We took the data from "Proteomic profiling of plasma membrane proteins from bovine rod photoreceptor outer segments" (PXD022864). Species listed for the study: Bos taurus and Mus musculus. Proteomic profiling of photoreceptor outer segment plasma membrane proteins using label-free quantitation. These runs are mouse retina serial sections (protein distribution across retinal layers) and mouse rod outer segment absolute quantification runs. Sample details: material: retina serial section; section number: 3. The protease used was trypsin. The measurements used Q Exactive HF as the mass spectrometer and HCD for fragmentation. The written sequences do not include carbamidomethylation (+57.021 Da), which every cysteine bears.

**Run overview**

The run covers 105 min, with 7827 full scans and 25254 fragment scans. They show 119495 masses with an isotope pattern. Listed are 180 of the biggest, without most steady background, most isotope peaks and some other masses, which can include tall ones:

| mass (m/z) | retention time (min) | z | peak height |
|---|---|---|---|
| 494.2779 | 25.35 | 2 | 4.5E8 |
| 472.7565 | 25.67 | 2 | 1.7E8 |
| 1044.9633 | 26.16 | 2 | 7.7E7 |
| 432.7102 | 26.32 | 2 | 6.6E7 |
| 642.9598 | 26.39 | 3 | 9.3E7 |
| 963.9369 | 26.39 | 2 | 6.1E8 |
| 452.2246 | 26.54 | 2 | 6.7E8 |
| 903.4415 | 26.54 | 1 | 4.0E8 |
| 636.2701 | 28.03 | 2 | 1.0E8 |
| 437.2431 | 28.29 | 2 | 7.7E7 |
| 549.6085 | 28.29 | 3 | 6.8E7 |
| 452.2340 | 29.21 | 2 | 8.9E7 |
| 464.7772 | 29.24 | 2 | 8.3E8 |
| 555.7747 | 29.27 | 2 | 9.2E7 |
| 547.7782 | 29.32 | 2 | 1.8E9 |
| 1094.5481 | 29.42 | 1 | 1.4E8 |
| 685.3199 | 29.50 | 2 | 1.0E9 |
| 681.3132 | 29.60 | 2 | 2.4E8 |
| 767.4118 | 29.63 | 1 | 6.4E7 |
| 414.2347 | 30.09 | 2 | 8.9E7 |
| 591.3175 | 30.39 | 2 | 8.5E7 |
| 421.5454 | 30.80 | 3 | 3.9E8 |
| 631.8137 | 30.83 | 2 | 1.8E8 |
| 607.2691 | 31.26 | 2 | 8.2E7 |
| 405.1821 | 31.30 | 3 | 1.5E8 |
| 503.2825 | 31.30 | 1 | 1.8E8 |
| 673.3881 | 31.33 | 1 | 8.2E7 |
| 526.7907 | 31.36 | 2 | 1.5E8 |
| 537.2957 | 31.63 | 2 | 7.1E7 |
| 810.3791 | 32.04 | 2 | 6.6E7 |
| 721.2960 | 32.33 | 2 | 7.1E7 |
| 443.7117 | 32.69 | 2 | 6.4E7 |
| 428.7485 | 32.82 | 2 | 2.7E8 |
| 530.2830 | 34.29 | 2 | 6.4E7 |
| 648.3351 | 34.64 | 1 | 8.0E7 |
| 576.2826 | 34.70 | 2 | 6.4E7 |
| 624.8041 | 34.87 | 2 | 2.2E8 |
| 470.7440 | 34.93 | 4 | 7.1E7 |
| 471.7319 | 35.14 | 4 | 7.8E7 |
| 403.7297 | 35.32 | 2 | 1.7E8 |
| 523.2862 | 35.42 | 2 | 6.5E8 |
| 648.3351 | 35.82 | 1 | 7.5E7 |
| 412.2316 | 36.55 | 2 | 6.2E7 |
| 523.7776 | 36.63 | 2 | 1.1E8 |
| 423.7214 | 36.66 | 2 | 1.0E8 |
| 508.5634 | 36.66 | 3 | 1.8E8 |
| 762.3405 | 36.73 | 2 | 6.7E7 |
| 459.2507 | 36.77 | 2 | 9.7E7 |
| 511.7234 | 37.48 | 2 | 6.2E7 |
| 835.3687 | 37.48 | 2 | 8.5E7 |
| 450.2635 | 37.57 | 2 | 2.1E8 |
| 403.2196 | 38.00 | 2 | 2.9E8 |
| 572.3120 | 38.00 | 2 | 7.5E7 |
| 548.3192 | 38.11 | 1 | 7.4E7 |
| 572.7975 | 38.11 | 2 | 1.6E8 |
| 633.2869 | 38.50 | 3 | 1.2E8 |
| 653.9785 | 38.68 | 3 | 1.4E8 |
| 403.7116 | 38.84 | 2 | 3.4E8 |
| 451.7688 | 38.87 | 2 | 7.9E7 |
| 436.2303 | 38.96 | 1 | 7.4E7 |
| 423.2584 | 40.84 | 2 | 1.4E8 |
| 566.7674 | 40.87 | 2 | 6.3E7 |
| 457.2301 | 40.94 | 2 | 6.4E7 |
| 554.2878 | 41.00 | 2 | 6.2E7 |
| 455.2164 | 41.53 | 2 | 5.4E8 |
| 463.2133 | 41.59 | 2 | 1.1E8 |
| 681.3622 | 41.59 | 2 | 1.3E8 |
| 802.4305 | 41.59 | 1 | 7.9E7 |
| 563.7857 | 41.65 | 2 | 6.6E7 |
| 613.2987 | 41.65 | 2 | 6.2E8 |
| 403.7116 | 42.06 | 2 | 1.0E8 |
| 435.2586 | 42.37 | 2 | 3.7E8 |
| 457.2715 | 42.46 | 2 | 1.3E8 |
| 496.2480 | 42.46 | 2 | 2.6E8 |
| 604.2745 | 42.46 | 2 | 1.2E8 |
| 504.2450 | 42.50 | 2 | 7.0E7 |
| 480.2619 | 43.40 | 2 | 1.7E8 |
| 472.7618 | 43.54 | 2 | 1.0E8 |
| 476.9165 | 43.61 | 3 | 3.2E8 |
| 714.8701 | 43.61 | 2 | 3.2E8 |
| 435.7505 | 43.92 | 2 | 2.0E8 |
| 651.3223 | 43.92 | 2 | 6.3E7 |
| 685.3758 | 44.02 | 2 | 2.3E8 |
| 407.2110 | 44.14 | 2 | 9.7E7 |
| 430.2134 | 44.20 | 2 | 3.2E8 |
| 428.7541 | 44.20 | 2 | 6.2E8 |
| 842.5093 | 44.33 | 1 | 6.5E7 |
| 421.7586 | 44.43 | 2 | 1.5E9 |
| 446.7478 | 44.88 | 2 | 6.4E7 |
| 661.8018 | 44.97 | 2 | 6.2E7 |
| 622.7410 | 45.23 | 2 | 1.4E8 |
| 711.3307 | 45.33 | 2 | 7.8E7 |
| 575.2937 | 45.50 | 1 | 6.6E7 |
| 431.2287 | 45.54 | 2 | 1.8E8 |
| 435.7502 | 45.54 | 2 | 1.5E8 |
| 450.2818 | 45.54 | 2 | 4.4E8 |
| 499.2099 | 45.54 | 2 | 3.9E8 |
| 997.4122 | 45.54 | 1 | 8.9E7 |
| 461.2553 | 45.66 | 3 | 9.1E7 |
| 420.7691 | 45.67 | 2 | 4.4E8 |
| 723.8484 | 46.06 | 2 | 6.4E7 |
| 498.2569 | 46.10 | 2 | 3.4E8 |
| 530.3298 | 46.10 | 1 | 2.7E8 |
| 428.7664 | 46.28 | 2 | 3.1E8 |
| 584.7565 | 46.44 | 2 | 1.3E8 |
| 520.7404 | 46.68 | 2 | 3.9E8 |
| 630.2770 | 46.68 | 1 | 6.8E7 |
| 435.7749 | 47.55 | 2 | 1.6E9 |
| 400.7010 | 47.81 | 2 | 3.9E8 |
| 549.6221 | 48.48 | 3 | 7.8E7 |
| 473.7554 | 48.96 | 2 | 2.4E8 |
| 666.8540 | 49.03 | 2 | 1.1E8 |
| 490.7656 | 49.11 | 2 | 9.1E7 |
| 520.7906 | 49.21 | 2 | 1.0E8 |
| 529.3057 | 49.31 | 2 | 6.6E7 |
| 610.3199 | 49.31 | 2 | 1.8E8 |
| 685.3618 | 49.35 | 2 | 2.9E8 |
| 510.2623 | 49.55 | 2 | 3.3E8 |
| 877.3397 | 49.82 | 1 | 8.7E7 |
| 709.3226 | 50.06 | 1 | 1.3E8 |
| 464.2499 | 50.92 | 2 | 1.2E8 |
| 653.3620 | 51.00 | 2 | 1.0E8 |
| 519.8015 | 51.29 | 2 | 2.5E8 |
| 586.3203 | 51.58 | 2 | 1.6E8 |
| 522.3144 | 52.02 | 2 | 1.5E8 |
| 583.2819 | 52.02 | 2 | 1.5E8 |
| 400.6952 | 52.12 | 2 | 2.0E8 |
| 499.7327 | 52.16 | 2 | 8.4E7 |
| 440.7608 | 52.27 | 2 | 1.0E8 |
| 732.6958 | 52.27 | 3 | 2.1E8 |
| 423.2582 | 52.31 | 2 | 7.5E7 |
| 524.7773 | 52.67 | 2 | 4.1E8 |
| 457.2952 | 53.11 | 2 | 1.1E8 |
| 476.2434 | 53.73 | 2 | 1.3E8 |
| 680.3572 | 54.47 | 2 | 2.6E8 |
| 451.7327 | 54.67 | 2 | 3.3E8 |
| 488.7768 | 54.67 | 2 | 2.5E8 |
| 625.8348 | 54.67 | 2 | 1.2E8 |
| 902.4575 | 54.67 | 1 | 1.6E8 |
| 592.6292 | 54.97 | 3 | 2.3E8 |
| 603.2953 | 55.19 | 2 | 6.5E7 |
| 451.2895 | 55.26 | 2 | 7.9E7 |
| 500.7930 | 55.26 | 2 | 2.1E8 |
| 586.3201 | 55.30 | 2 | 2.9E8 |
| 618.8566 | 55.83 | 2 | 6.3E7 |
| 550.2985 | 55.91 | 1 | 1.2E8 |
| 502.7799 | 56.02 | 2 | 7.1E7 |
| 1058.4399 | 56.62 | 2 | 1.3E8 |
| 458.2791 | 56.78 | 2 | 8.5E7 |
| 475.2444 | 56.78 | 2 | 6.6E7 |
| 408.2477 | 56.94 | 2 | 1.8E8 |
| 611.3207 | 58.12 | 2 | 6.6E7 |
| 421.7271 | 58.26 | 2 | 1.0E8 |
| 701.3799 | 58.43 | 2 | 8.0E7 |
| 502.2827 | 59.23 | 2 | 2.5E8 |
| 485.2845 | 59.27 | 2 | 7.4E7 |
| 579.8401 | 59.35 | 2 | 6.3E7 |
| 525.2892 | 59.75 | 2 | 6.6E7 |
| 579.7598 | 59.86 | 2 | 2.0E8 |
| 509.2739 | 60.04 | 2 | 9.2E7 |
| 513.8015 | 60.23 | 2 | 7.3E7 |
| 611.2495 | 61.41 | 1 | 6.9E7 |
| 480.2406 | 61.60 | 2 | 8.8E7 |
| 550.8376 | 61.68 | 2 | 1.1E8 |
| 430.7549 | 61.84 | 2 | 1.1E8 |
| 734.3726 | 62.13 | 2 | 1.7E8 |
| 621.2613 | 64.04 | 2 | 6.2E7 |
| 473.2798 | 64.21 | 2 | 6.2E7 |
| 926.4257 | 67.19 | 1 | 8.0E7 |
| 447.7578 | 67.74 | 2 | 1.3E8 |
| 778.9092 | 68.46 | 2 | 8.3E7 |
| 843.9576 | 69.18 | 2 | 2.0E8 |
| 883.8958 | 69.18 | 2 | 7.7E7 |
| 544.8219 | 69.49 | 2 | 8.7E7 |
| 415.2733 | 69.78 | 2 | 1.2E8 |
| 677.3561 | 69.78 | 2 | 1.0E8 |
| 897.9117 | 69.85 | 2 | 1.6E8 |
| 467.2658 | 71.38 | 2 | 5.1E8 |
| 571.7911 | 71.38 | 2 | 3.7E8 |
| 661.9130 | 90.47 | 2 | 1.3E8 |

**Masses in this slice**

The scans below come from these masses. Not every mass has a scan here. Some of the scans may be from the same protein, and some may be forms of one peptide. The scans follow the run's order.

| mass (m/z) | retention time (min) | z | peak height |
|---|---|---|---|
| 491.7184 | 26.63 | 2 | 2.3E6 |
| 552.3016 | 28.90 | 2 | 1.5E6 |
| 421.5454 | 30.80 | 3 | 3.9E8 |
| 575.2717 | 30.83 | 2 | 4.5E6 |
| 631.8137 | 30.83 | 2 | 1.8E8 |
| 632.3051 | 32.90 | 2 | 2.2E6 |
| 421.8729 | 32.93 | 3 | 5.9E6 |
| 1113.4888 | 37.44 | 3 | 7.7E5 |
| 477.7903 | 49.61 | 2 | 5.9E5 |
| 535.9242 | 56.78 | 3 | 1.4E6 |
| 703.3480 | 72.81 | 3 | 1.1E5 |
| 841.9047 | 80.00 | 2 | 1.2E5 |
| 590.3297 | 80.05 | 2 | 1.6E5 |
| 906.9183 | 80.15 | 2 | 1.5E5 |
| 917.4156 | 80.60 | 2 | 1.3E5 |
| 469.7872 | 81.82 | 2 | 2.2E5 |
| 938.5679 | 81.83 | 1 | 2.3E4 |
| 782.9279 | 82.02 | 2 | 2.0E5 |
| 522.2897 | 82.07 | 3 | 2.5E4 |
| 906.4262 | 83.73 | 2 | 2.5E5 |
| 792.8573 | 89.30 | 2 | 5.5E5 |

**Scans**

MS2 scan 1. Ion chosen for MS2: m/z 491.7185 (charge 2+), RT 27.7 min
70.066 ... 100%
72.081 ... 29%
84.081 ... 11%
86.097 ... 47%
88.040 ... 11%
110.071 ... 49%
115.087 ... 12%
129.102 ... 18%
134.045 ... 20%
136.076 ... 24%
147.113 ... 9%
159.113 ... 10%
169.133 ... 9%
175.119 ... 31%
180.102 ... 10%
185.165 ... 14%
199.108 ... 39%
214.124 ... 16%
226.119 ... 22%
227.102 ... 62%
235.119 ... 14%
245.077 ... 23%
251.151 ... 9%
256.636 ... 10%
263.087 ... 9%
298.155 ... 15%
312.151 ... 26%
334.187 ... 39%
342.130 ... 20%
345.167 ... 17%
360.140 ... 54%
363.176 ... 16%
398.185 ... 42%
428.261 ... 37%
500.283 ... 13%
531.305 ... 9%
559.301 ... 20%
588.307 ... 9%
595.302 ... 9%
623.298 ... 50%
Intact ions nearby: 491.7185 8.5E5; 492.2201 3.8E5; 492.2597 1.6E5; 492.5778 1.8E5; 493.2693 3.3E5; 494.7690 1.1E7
Ion assignments:
70.066	imm P
227.102	internal PE
360.140	y3
623.298	b5
110.071	imm H
86.097	imm L/I
398.185	b3
199.108	internal PE-CO
334.187	b3-CH4SO
312.151	b5++
245.077	y2-H2O
226.119	internal PQ
342.130	y3-H2O
559.301	b5-CH4SO
134.045	y1
363.176	internal HPQ
235.119	internal HP
88.040	imm D
263.087	y2
595.302	a5
Proposed peptide: LM(ox)HPQPED
Confidence: 0.85
Other contenders: LMH(ox)PQPED, probability 0.10
The peaks do not settle the modification site.
From: S-arrestin (Sag, P20443)

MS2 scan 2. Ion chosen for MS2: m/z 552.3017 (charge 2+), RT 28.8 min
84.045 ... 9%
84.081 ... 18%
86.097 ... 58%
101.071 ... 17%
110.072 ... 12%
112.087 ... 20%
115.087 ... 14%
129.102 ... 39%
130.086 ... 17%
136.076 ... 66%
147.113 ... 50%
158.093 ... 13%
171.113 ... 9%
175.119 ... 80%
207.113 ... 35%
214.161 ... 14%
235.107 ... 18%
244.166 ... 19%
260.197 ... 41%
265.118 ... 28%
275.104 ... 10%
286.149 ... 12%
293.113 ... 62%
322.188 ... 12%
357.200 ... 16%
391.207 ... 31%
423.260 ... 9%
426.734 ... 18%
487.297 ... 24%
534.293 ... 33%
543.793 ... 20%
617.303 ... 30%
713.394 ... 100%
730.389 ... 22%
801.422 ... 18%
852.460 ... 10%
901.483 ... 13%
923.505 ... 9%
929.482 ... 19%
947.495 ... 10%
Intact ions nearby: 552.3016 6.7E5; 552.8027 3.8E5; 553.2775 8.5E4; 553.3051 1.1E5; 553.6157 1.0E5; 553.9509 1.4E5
Ion assignments:
713.394	y6
175.119	y1
136.076	imm Y
86.097	imm L/I
207.113	a2
391.207	b3
617.303	b5
487.297	y4
730.389	b6
112.087	imm R-NH3
929.482	b8
426.734	y7-NH3++
801.422	b7
235.107	b2
101.071	imm Q
357.200	y6++
158.093	y1-NH3
901.483	a8
286.149	y2-NH3
852.460	y7-NH3
84.045	imm E-H2O
923.505	y8-NH3
Proposed peptide: YARPEIAQR
Confidence: 0.99
From: Retinol-binding protein 3 (Rbp3, P49194)

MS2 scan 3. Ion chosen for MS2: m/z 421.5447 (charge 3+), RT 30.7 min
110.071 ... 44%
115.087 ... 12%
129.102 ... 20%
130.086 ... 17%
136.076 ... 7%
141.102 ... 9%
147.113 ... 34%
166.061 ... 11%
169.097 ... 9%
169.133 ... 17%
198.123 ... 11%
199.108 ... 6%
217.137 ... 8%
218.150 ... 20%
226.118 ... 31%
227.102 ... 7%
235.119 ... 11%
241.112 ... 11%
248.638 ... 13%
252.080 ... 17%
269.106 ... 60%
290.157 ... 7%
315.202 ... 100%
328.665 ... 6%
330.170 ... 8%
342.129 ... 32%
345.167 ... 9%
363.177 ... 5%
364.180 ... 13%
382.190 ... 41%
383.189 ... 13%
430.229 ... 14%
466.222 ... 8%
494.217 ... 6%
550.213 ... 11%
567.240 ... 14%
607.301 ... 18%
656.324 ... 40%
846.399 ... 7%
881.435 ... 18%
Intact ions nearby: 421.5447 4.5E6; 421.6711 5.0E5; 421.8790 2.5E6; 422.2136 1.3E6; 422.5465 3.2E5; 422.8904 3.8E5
Ion assignments:
315.202	y3
269.106	internal MH
110.071	imm H
382.190	b3
656.324	y6
147.113	y1
342.129	internal PED
226.118	internal PQ
218.150	y2
129.102	y1-H2O
881.435	y8
607.301	b5
130.086	y1-NH3
567.240	internal PQPED
430.229	y4
364.180	b3-H2O
235.119	internal HP
241.112	internal MH-CO
198.123	internal PQ-CO
169.097	internal PA
141.102	internal PA-CO
217.137	a2
227.102	internal PE
328.665	y6++
494.217	internal MHPQ
199.108	internal PE-CO
363.177	internal HPQ
Proposed peptide: LMHPQPEDPAK
Confidence: 0.99
From: S-arrestin (Sag, P20443)

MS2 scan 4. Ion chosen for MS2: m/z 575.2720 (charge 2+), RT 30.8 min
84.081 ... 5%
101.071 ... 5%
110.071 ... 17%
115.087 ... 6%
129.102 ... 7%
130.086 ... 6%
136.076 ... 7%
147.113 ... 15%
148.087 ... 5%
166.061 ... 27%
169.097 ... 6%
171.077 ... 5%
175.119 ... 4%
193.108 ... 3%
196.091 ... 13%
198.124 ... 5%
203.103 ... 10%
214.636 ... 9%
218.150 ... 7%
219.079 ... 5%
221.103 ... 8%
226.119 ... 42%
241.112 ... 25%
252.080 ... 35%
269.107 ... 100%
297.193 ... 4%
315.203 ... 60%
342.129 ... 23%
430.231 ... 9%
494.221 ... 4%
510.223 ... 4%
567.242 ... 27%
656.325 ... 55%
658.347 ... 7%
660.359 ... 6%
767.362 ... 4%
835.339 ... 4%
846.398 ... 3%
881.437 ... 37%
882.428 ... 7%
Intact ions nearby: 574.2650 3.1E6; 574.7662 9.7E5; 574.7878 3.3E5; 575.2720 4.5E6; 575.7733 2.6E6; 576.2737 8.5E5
Relative to scan 3, the neutral mass is about 113.08 Da lighter. The peaks in common include that scan's y1, y2, y3, y4, y6 and y8. Shifted by that mass: that scan's b3 to 269.107 (b2 here), b5 to 494.221 (b4 here).
Ion assignments:
269.107	b2
315.203	y3
656.325	y6
226.119	internal PQ
881.437	y8
567.242	internal PQPED
241.112	a2
342.129	internal PED
110.071	imm H
147.113	y1
430.231	y4
129.102	y1-H2O
218.150	y2
130.086	y1-NH3
169.097	internal PA
84.081	imm K-NH3
101.071	imm Q
198.124	internal PQ-CO
510.223	internal PEDPA
767.362	y7-NH3
494.221	b4
297.193	y3-H2O
835.339	b7
Proposed peptide: MHPQPEDPAK
Confidence: 0.99
From: S-arrestin (Sag, P20443)

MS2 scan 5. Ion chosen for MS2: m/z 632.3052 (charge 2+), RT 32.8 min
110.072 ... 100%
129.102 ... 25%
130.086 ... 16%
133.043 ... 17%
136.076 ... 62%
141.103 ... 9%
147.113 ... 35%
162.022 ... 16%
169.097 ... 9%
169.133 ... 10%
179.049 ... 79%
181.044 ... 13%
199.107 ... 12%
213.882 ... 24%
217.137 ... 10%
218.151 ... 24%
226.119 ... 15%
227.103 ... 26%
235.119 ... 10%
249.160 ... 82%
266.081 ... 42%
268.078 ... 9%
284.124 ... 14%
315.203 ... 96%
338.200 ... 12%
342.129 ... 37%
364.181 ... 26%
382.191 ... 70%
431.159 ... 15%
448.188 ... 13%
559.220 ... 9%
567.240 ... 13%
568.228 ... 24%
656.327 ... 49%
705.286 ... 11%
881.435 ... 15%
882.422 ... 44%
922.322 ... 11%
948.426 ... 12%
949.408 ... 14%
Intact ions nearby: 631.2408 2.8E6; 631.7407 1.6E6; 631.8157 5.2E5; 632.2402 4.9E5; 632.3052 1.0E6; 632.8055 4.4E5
Compared with scan 3, the neutral mass is about 0.98 Da heavier. Shared peaks include scan 3's b3, y1, y2, y3 and y6. Shifted by that mass: scan 3's y8 to 882.422.
Ion assignments:
110.072	imm H
315.203	y3
382.191	b3
656.327	y6
882.422	y8
342.129	internal PED
147.113	y1
227.103	internal PQ(deam)
364.181	b3-H2O
129.102	y1-H2O
218.151	y2
568.228	internal PQ(deam)PED
130.086	y1-NH3
284.124	internal DPA
949.408	b8
199.107	internal PQ(deam)-CO
217.137	a2
235.119	internal HP
169.097	internal PA
141.103	internal PA-CO
Proposed peptide: LMHPQ(deam)PEDPAK
Confidence: 0.95
From: S-arrestin (Sag, P20443)

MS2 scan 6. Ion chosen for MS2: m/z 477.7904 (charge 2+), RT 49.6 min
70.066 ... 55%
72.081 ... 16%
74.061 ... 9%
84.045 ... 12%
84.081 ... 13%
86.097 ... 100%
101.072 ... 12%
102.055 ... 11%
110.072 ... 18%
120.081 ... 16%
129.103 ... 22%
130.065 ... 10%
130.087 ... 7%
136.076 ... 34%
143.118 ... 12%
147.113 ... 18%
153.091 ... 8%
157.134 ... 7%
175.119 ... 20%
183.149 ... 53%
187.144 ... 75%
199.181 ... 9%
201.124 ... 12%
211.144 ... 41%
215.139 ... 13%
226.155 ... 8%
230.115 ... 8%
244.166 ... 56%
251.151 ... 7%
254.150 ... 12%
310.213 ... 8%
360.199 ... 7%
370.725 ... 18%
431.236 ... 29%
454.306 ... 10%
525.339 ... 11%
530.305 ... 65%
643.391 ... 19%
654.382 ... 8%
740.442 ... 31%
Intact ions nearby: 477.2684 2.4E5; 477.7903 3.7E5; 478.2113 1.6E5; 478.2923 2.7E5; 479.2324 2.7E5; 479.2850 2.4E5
Ion assignments:
86.097	imm L/I
187.144	a2
530.305	y5
70.066	imm P
183.149	internal LP-CO
211.144	internal LP
740.442	y7
431.236	y4
175.119	y1
643.391	y6
370.725	y7++
72.081	imm V
215.139	b2
84.045	imm Q-NH3
101.072	imm Q
74.061	a1
310.213	internal PLV
360.199	y3
Proposed peptide: TLPLVAGQR
Confidence: 0.99
From: Retinol-binding protein 3 (Rbp3, P49194)

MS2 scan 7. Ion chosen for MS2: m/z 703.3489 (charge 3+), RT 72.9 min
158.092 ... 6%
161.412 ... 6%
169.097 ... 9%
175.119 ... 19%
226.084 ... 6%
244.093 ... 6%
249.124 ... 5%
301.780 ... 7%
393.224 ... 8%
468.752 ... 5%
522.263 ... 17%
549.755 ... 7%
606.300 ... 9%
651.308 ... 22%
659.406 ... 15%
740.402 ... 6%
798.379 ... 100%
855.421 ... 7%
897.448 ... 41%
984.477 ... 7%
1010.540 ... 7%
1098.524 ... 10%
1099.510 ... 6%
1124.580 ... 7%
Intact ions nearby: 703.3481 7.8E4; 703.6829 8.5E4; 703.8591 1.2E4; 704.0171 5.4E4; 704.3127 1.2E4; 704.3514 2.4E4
Ion assignments:
798.379	y6
897.448	y7
651.308	y5
175.119	y1
522.263	y4
1098.524	b10
169.097	b2
606.300	b11++
393.224	y3
984.477	b9
1124.580	y9
1010.540	y8
855.421	b8
549.755	b10++
244.093	internal QD
740.402	b7
158.092	y1-NH3
Proposed peptide: PAKESVQDENLVFEEFAR
Confidence: 0.99
From: S-arrestin (Sag, P20443)

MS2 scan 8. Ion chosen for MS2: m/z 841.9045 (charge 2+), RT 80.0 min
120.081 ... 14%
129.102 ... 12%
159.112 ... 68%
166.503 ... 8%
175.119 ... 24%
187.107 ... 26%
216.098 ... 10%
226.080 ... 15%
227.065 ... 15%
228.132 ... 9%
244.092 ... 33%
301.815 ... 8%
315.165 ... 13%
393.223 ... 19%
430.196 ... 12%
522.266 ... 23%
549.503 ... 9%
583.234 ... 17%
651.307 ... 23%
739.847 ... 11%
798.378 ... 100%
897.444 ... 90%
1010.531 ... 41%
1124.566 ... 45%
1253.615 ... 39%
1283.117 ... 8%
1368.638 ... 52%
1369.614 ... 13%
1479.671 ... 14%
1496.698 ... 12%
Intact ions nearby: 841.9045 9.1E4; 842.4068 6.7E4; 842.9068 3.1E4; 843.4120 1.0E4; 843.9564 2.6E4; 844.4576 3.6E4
Relative to scan 7, the neutral mass is about 425.23 Da lighter. Shared peaks include scan 7's y1, y3, y4, y5, y6, y7, y8 and y9. Shifted by that mass: that scan's b7 to 315.165 (b3 here), b8 to 430.196 (b4 here).
Ion assignments:
798.378	y6
897.444	y7
159.112	a2
1368.638	y11
1124.566	y9
1010.531	y8
1253.615	y10
244.092	internal QD
187.107	b2
175.119	y1
522.266	y4
651.307	y5
393.223	y3
120.081	imm F
1479.671	y12-NH3
315.165	b3
1496.698	y12
430.196	b4
739.847	y12-H2O++
216.098	internal QD-CO
228.132	internal VQ
Proposed peptide: SVQDENLVFEEFAR
Confidence: 0.99
From: S-arrestin (Sag, P20443)

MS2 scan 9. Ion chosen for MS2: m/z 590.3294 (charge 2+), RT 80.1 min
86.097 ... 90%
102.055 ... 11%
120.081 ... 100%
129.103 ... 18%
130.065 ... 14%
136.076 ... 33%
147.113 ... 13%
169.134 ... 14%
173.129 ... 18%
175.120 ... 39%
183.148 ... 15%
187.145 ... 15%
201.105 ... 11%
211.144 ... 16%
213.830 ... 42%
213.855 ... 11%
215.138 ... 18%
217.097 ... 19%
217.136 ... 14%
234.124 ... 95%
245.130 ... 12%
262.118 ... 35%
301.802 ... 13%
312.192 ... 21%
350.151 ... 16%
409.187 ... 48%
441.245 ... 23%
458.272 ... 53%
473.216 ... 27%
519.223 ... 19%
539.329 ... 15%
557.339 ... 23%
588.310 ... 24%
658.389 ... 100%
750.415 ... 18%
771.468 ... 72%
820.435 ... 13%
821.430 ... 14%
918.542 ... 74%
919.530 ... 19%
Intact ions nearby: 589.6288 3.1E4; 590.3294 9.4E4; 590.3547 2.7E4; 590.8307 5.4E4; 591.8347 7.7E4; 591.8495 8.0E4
Ion assignments:
658.389	y6
120.081	imm F
234.124	a2
86.097	imm L/I
918.542	y8
771.468	y7
458.272	y4
409.187	b3
175.120	y1
262.118	b2
441.245	y4-NH3
557.339	y5
215.138	internal LT
187.145	internal LT-CO
539.329	y5-H2O
Proposed peptide: NFFLTVPVSR
Confidence: 0.99
From: Retinol-binding protein 3 (Rbp3, P49194)

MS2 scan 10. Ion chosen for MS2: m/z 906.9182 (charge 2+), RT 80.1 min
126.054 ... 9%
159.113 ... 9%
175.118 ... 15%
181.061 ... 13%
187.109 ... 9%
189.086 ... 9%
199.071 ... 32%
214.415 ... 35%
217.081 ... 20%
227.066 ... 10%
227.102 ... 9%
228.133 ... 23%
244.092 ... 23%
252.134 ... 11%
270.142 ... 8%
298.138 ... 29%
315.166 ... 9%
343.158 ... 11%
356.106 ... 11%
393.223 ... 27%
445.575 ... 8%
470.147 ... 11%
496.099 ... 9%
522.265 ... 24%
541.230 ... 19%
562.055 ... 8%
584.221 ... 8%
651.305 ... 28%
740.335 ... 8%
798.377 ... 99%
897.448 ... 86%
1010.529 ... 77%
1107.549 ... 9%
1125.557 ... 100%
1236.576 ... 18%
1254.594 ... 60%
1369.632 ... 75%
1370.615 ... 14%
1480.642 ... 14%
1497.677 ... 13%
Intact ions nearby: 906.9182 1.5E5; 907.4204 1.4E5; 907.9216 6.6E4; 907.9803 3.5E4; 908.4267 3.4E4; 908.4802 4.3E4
Compared with scan 8, the neutral mass is about 130.03 Da heavier. The peaks in common include scan 8's y1, y3, y4, y5, y6, y7 and y8. Moved by the same mass: that scan's y9 to 1254.594 (y10 here).
Ion assignments:
1125.557	y9
798.377	y6
897.448	y7
1010.529	y8
1369.632	y11
1254.594	y10
199.071	b2-H2O
298.138	b3-H2O
651.305	y5
393.223	y3
522.265	y4
228.133	internal VQ
244.092	internal QD
217.081	b2
541.230	b5-H2O
1236.576	y10-H2O
175.118	y1
1480.642	y12-NH3
1497.677	y12
343.158	internal VQD
315.166	internal SVQ
1107.549	y9-H2O
189.086	a2
187.109	internal SV
159.113	internal SV-CO
740.335	y12-H2O++
Proposed peptide: ESVQDEN(deam)LVFEEFAR
Confidence: 0.99
From: S-arrestin (Sag, P20443)

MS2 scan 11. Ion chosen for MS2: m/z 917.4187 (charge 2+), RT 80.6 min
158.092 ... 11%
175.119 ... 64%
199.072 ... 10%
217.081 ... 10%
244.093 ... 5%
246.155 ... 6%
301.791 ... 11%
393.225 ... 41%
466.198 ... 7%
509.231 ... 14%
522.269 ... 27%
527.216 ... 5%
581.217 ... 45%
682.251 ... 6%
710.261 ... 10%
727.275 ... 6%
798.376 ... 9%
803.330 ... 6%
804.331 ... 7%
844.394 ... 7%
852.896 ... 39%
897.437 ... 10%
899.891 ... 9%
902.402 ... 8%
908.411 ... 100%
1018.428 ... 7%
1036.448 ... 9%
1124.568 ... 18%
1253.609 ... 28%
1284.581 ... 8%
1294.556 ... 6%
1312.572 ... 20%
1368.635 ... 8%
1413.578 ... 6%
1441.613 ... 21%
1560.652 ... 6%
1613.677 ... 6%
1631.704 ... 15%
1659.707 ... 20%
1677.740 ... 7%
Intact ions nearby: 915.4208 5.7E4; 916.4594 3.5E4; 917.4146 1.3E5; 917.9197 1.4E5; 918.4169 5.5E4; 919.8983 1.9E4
Ion assignments: no assignments
Proposed peptide: not identified

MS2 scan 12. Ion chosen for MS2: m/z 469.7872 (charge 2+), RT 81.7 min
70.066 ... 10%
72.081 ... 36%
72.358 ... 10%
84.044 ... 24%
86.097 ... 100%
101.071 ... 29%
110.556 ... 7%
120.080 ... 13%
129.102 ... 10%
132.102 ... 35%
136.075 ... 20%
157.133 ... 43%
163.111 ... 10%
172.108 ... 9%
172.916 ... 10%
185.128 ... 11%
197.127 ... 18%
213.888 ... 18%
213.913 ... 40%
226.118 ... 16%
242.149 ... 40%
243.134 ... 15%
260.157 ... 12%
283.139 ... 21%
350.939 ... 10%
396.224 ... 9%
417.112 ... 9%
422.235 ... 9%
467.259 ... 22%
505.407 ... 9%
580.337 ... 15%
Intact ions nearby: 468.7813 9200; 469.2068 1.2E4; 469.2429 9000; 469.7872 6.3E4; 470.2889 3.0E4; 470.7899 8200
Ion assignments:
86.097	imm L/I
157.133	a2
242.149	b3
72.081	imm V
132.102	y1
101.071	imm Q
84.044	imm Q-NH3
467.259	b5
283.139	internal GPQ
226.118	internal PQ
580.337	b6
243.134	y2-NH3
260.157	y2
185.128	b2
70.066	imm P
396.224	internal IGPQ
Proposed peptide: AIGPQLVQL
Confidence: 0.99
From: Retinol-binding protein 3 (Rbp3, P49194)

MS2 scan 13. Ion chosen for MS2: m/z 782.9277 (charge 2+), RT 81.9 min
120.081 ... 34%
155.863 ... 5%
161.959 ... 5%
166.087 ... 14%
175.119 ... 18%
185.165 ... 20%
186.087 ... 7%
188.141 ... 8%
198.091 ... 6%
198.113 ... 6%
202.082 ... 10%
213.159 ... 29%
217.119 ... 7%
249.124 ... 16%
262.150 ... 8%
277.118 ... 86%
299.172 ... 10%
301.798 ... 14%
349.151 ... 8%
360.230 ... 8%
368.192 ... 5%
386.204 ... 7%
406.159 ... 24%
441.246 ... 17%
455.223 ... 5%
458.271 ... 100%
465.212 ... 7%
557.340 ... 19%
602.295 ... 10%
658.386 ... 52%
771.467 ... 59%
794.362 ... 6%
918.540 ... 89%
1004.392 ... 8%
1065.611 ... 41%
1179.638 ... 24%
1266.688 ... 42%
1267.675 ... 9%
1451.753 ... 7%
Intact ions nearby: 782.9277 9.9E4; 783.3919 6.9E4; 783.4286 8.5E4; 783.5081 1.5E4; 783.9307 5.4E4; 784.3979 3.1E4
Compared with scan 9, the neutral mass is about 385.20 Da heavier. Recurring here: that scan's y1, y4, y5, y6, y7 and y8.
Ion assignments:
458.271	y4
918.540	y8
771.467	y7
658.386	y6
1266.688	y11
1065.611	y9
120.081	imm F
1179.638	y10
557.340	y5
175.119	y1
441.246	y4-NH3
299.172	b3
202.082	internal SN
262.150	y2
349.151	internal SNF
1451.753	y13
186.087	internal GQ
386.204	b4
368.192	b4-H2O
Proposed peptide: IGQSNFFLTVPVSR
Confidence: 0.99
From: Retinol-binding protein 3 (Rbp3, P49194)

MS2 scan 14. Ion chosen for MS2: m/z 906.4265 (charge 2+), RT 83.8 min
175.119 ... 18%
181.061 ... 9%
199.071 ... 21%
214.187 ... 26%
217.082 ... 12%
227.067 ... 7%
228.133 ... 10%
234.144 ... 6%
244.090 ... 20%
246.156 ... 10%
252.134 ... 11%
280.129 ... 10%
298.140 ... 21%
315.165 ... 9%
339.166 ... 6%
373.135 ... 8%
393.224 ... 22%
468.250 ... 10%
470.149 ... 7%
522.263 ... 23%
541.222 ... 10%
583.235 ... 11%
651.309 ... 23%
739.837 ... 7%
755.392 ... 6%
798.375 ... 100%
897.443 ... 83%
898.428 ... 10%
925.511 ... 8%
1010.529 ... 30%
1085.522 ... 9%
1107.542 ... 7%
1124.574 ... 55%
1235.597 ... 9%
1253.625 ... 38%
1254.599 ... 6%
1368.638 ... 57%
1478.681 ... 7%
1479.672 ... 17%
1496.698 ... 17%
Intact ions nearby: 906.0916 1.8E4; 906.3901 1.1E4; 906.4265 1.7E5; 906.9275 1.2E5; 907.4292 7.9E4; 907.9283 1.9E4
Against scan 10, the neutral mass is about 0.98 Da lighter. Recurring here: scan 10's b2, y1, y3, y4, y5, y6, y7 and y8. Moved by the same mass: scan 10's y9 to 1124.574, y10 to 1253.625, y11 to 1368.638, y12 to 1496.698.
Ion assignments:
798.375	y6
897.443	y7
1368.638	y11
1124.574	y9
1253.625	y10
1010.529	y8
522.263	y4
651.309	y5
393.224	y3
199.071	b2-H2O
298.140	b3-H2O
244.090	internal QD
175.119	y1
1479.672	y12-NH3
1496.698	y12
217.082	b2
246.156	y2
541.222	b5-H2O
228.133	internal VQ
315.165	internal SVQ
1235.597	y10-H2O
373.135	internal QDE
1478.681	y12-H2O
1107.542	y9-NH3
Proposed peptide: ESVQDENLVFEEFAR
Confidence: 0.99
From: S-arrestin (Sag, P20443)

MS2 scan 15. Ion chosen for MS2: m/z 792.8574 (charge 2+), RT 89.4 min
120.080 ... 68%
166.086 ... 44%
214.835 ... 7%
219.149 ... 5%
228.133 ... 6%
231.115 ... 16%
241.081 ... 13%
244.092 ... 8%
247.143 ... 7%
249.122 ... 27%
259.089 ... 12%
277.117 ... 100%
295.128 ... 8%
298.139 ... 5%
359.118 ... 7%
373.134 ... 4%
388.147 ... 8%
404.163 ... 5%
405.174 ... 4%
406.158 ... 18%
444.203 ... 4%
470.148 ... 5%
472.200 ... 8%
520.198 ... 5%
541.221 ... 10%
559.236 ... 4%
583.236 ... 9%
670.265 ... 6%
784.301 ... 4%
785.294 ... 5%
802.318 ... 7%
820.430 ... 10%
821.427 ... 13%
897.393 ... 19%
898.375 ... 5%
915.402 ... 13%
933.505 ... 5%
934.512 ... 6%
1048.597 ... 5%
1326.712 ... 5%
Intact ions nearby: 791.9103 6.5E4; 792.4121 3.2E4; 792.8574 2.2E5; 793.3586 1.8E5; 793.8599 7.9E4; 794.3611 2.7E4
Ion assignments:
277.117	y2-H2O
120.080	imm F
166.086	y1
897.393	b8-H2O
406.158	y3-H2O
915.402	b8
541.221	b5-H2O
472.200	internal VQDE
295.128	y2
244.092	internal QD
802.318	b7
359.118	internal DEN
247.143	internal VF
228.133	internal VQ
670.265	b6-H2O
898.375	b8-NH3
298.139	b3-H2O
219.149	internal VF-CO
785.294	b7-NH3
784.301	b7-H2O
559.236	b5
373.134	internal QDE
444.203	b4
Proposed peptide: ESVQDENLVFEEF
Confidence: 0.99
From: S-arrestin (Sag, P20443)

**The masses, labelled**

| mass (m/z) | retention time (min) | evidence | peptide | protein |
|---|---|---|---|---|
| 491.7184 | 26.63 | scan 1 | LM(ox)HPQPED (site uncertain) | Sag |
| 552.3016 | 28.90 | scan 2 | YARPEIAQR | Rbp3 |
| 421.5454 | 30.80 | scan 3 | LMHPQPEDPAK | Sag |
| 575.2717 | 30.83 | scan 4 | MHPQPEDPAK | Sag |
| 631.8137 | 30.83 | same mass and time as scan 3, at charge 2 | LMHPQPEDPAK | Sag |
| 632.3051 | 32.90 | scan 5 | LMHPQ(deam)PEDPAK | Sag |
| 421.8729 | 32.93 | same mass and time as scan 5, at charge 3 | LMHPQ(deam)PEDPAK | Sag |
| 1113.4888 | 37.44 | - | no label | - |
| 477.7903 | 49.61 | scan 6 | TLPLVAGQR | Rbp3 |
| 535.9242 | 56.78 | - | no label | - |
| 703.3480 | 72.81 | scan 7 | PAKESVQDENLVFEEFAR | Sag |
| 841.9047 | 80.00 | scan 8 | SVQDENLVFEEFAR | Sag |
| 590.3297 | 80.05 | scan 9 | NFFLTVPVSR | Rbp3 |
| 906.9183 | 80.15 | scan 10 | ESVQDEN(deam)LVFEEFAR | Sag |
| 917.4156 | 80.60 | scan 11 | no label | - |
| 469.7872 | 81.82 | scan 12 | AIGPQLVQL | Rbp3 |
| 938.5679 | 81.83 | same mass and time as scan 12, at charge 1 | AIGPQLVQL | Rbp3 |
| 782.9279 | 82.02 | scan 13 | IGQSNFFLTVPVSR | Rbp3 |
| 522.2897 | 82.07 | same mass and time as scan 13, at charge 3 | IGQSNFFLTVPVSR | Rbp3 |
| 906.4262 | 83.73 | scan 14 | ESVQDENLVFEEFAR | Sag |
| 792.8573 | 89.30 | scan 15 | ESVQDENLVFEEF | Sag |

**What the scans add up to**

- Scans 1, 3, 4, 5, 7, 8, 10, 14 and 15: 7 peptides of S-arrestin (Sag, P20443). These scans cover residues 356-381 of its 403 residues.
- Scans 2, 6, 9, 12 and 13: 5 peptides of Retinol-binding protein 3 (Rbp3, P49194). These scans cover residues 271-284, 649-657, 757-765 and 823-831 of its 1234 residues.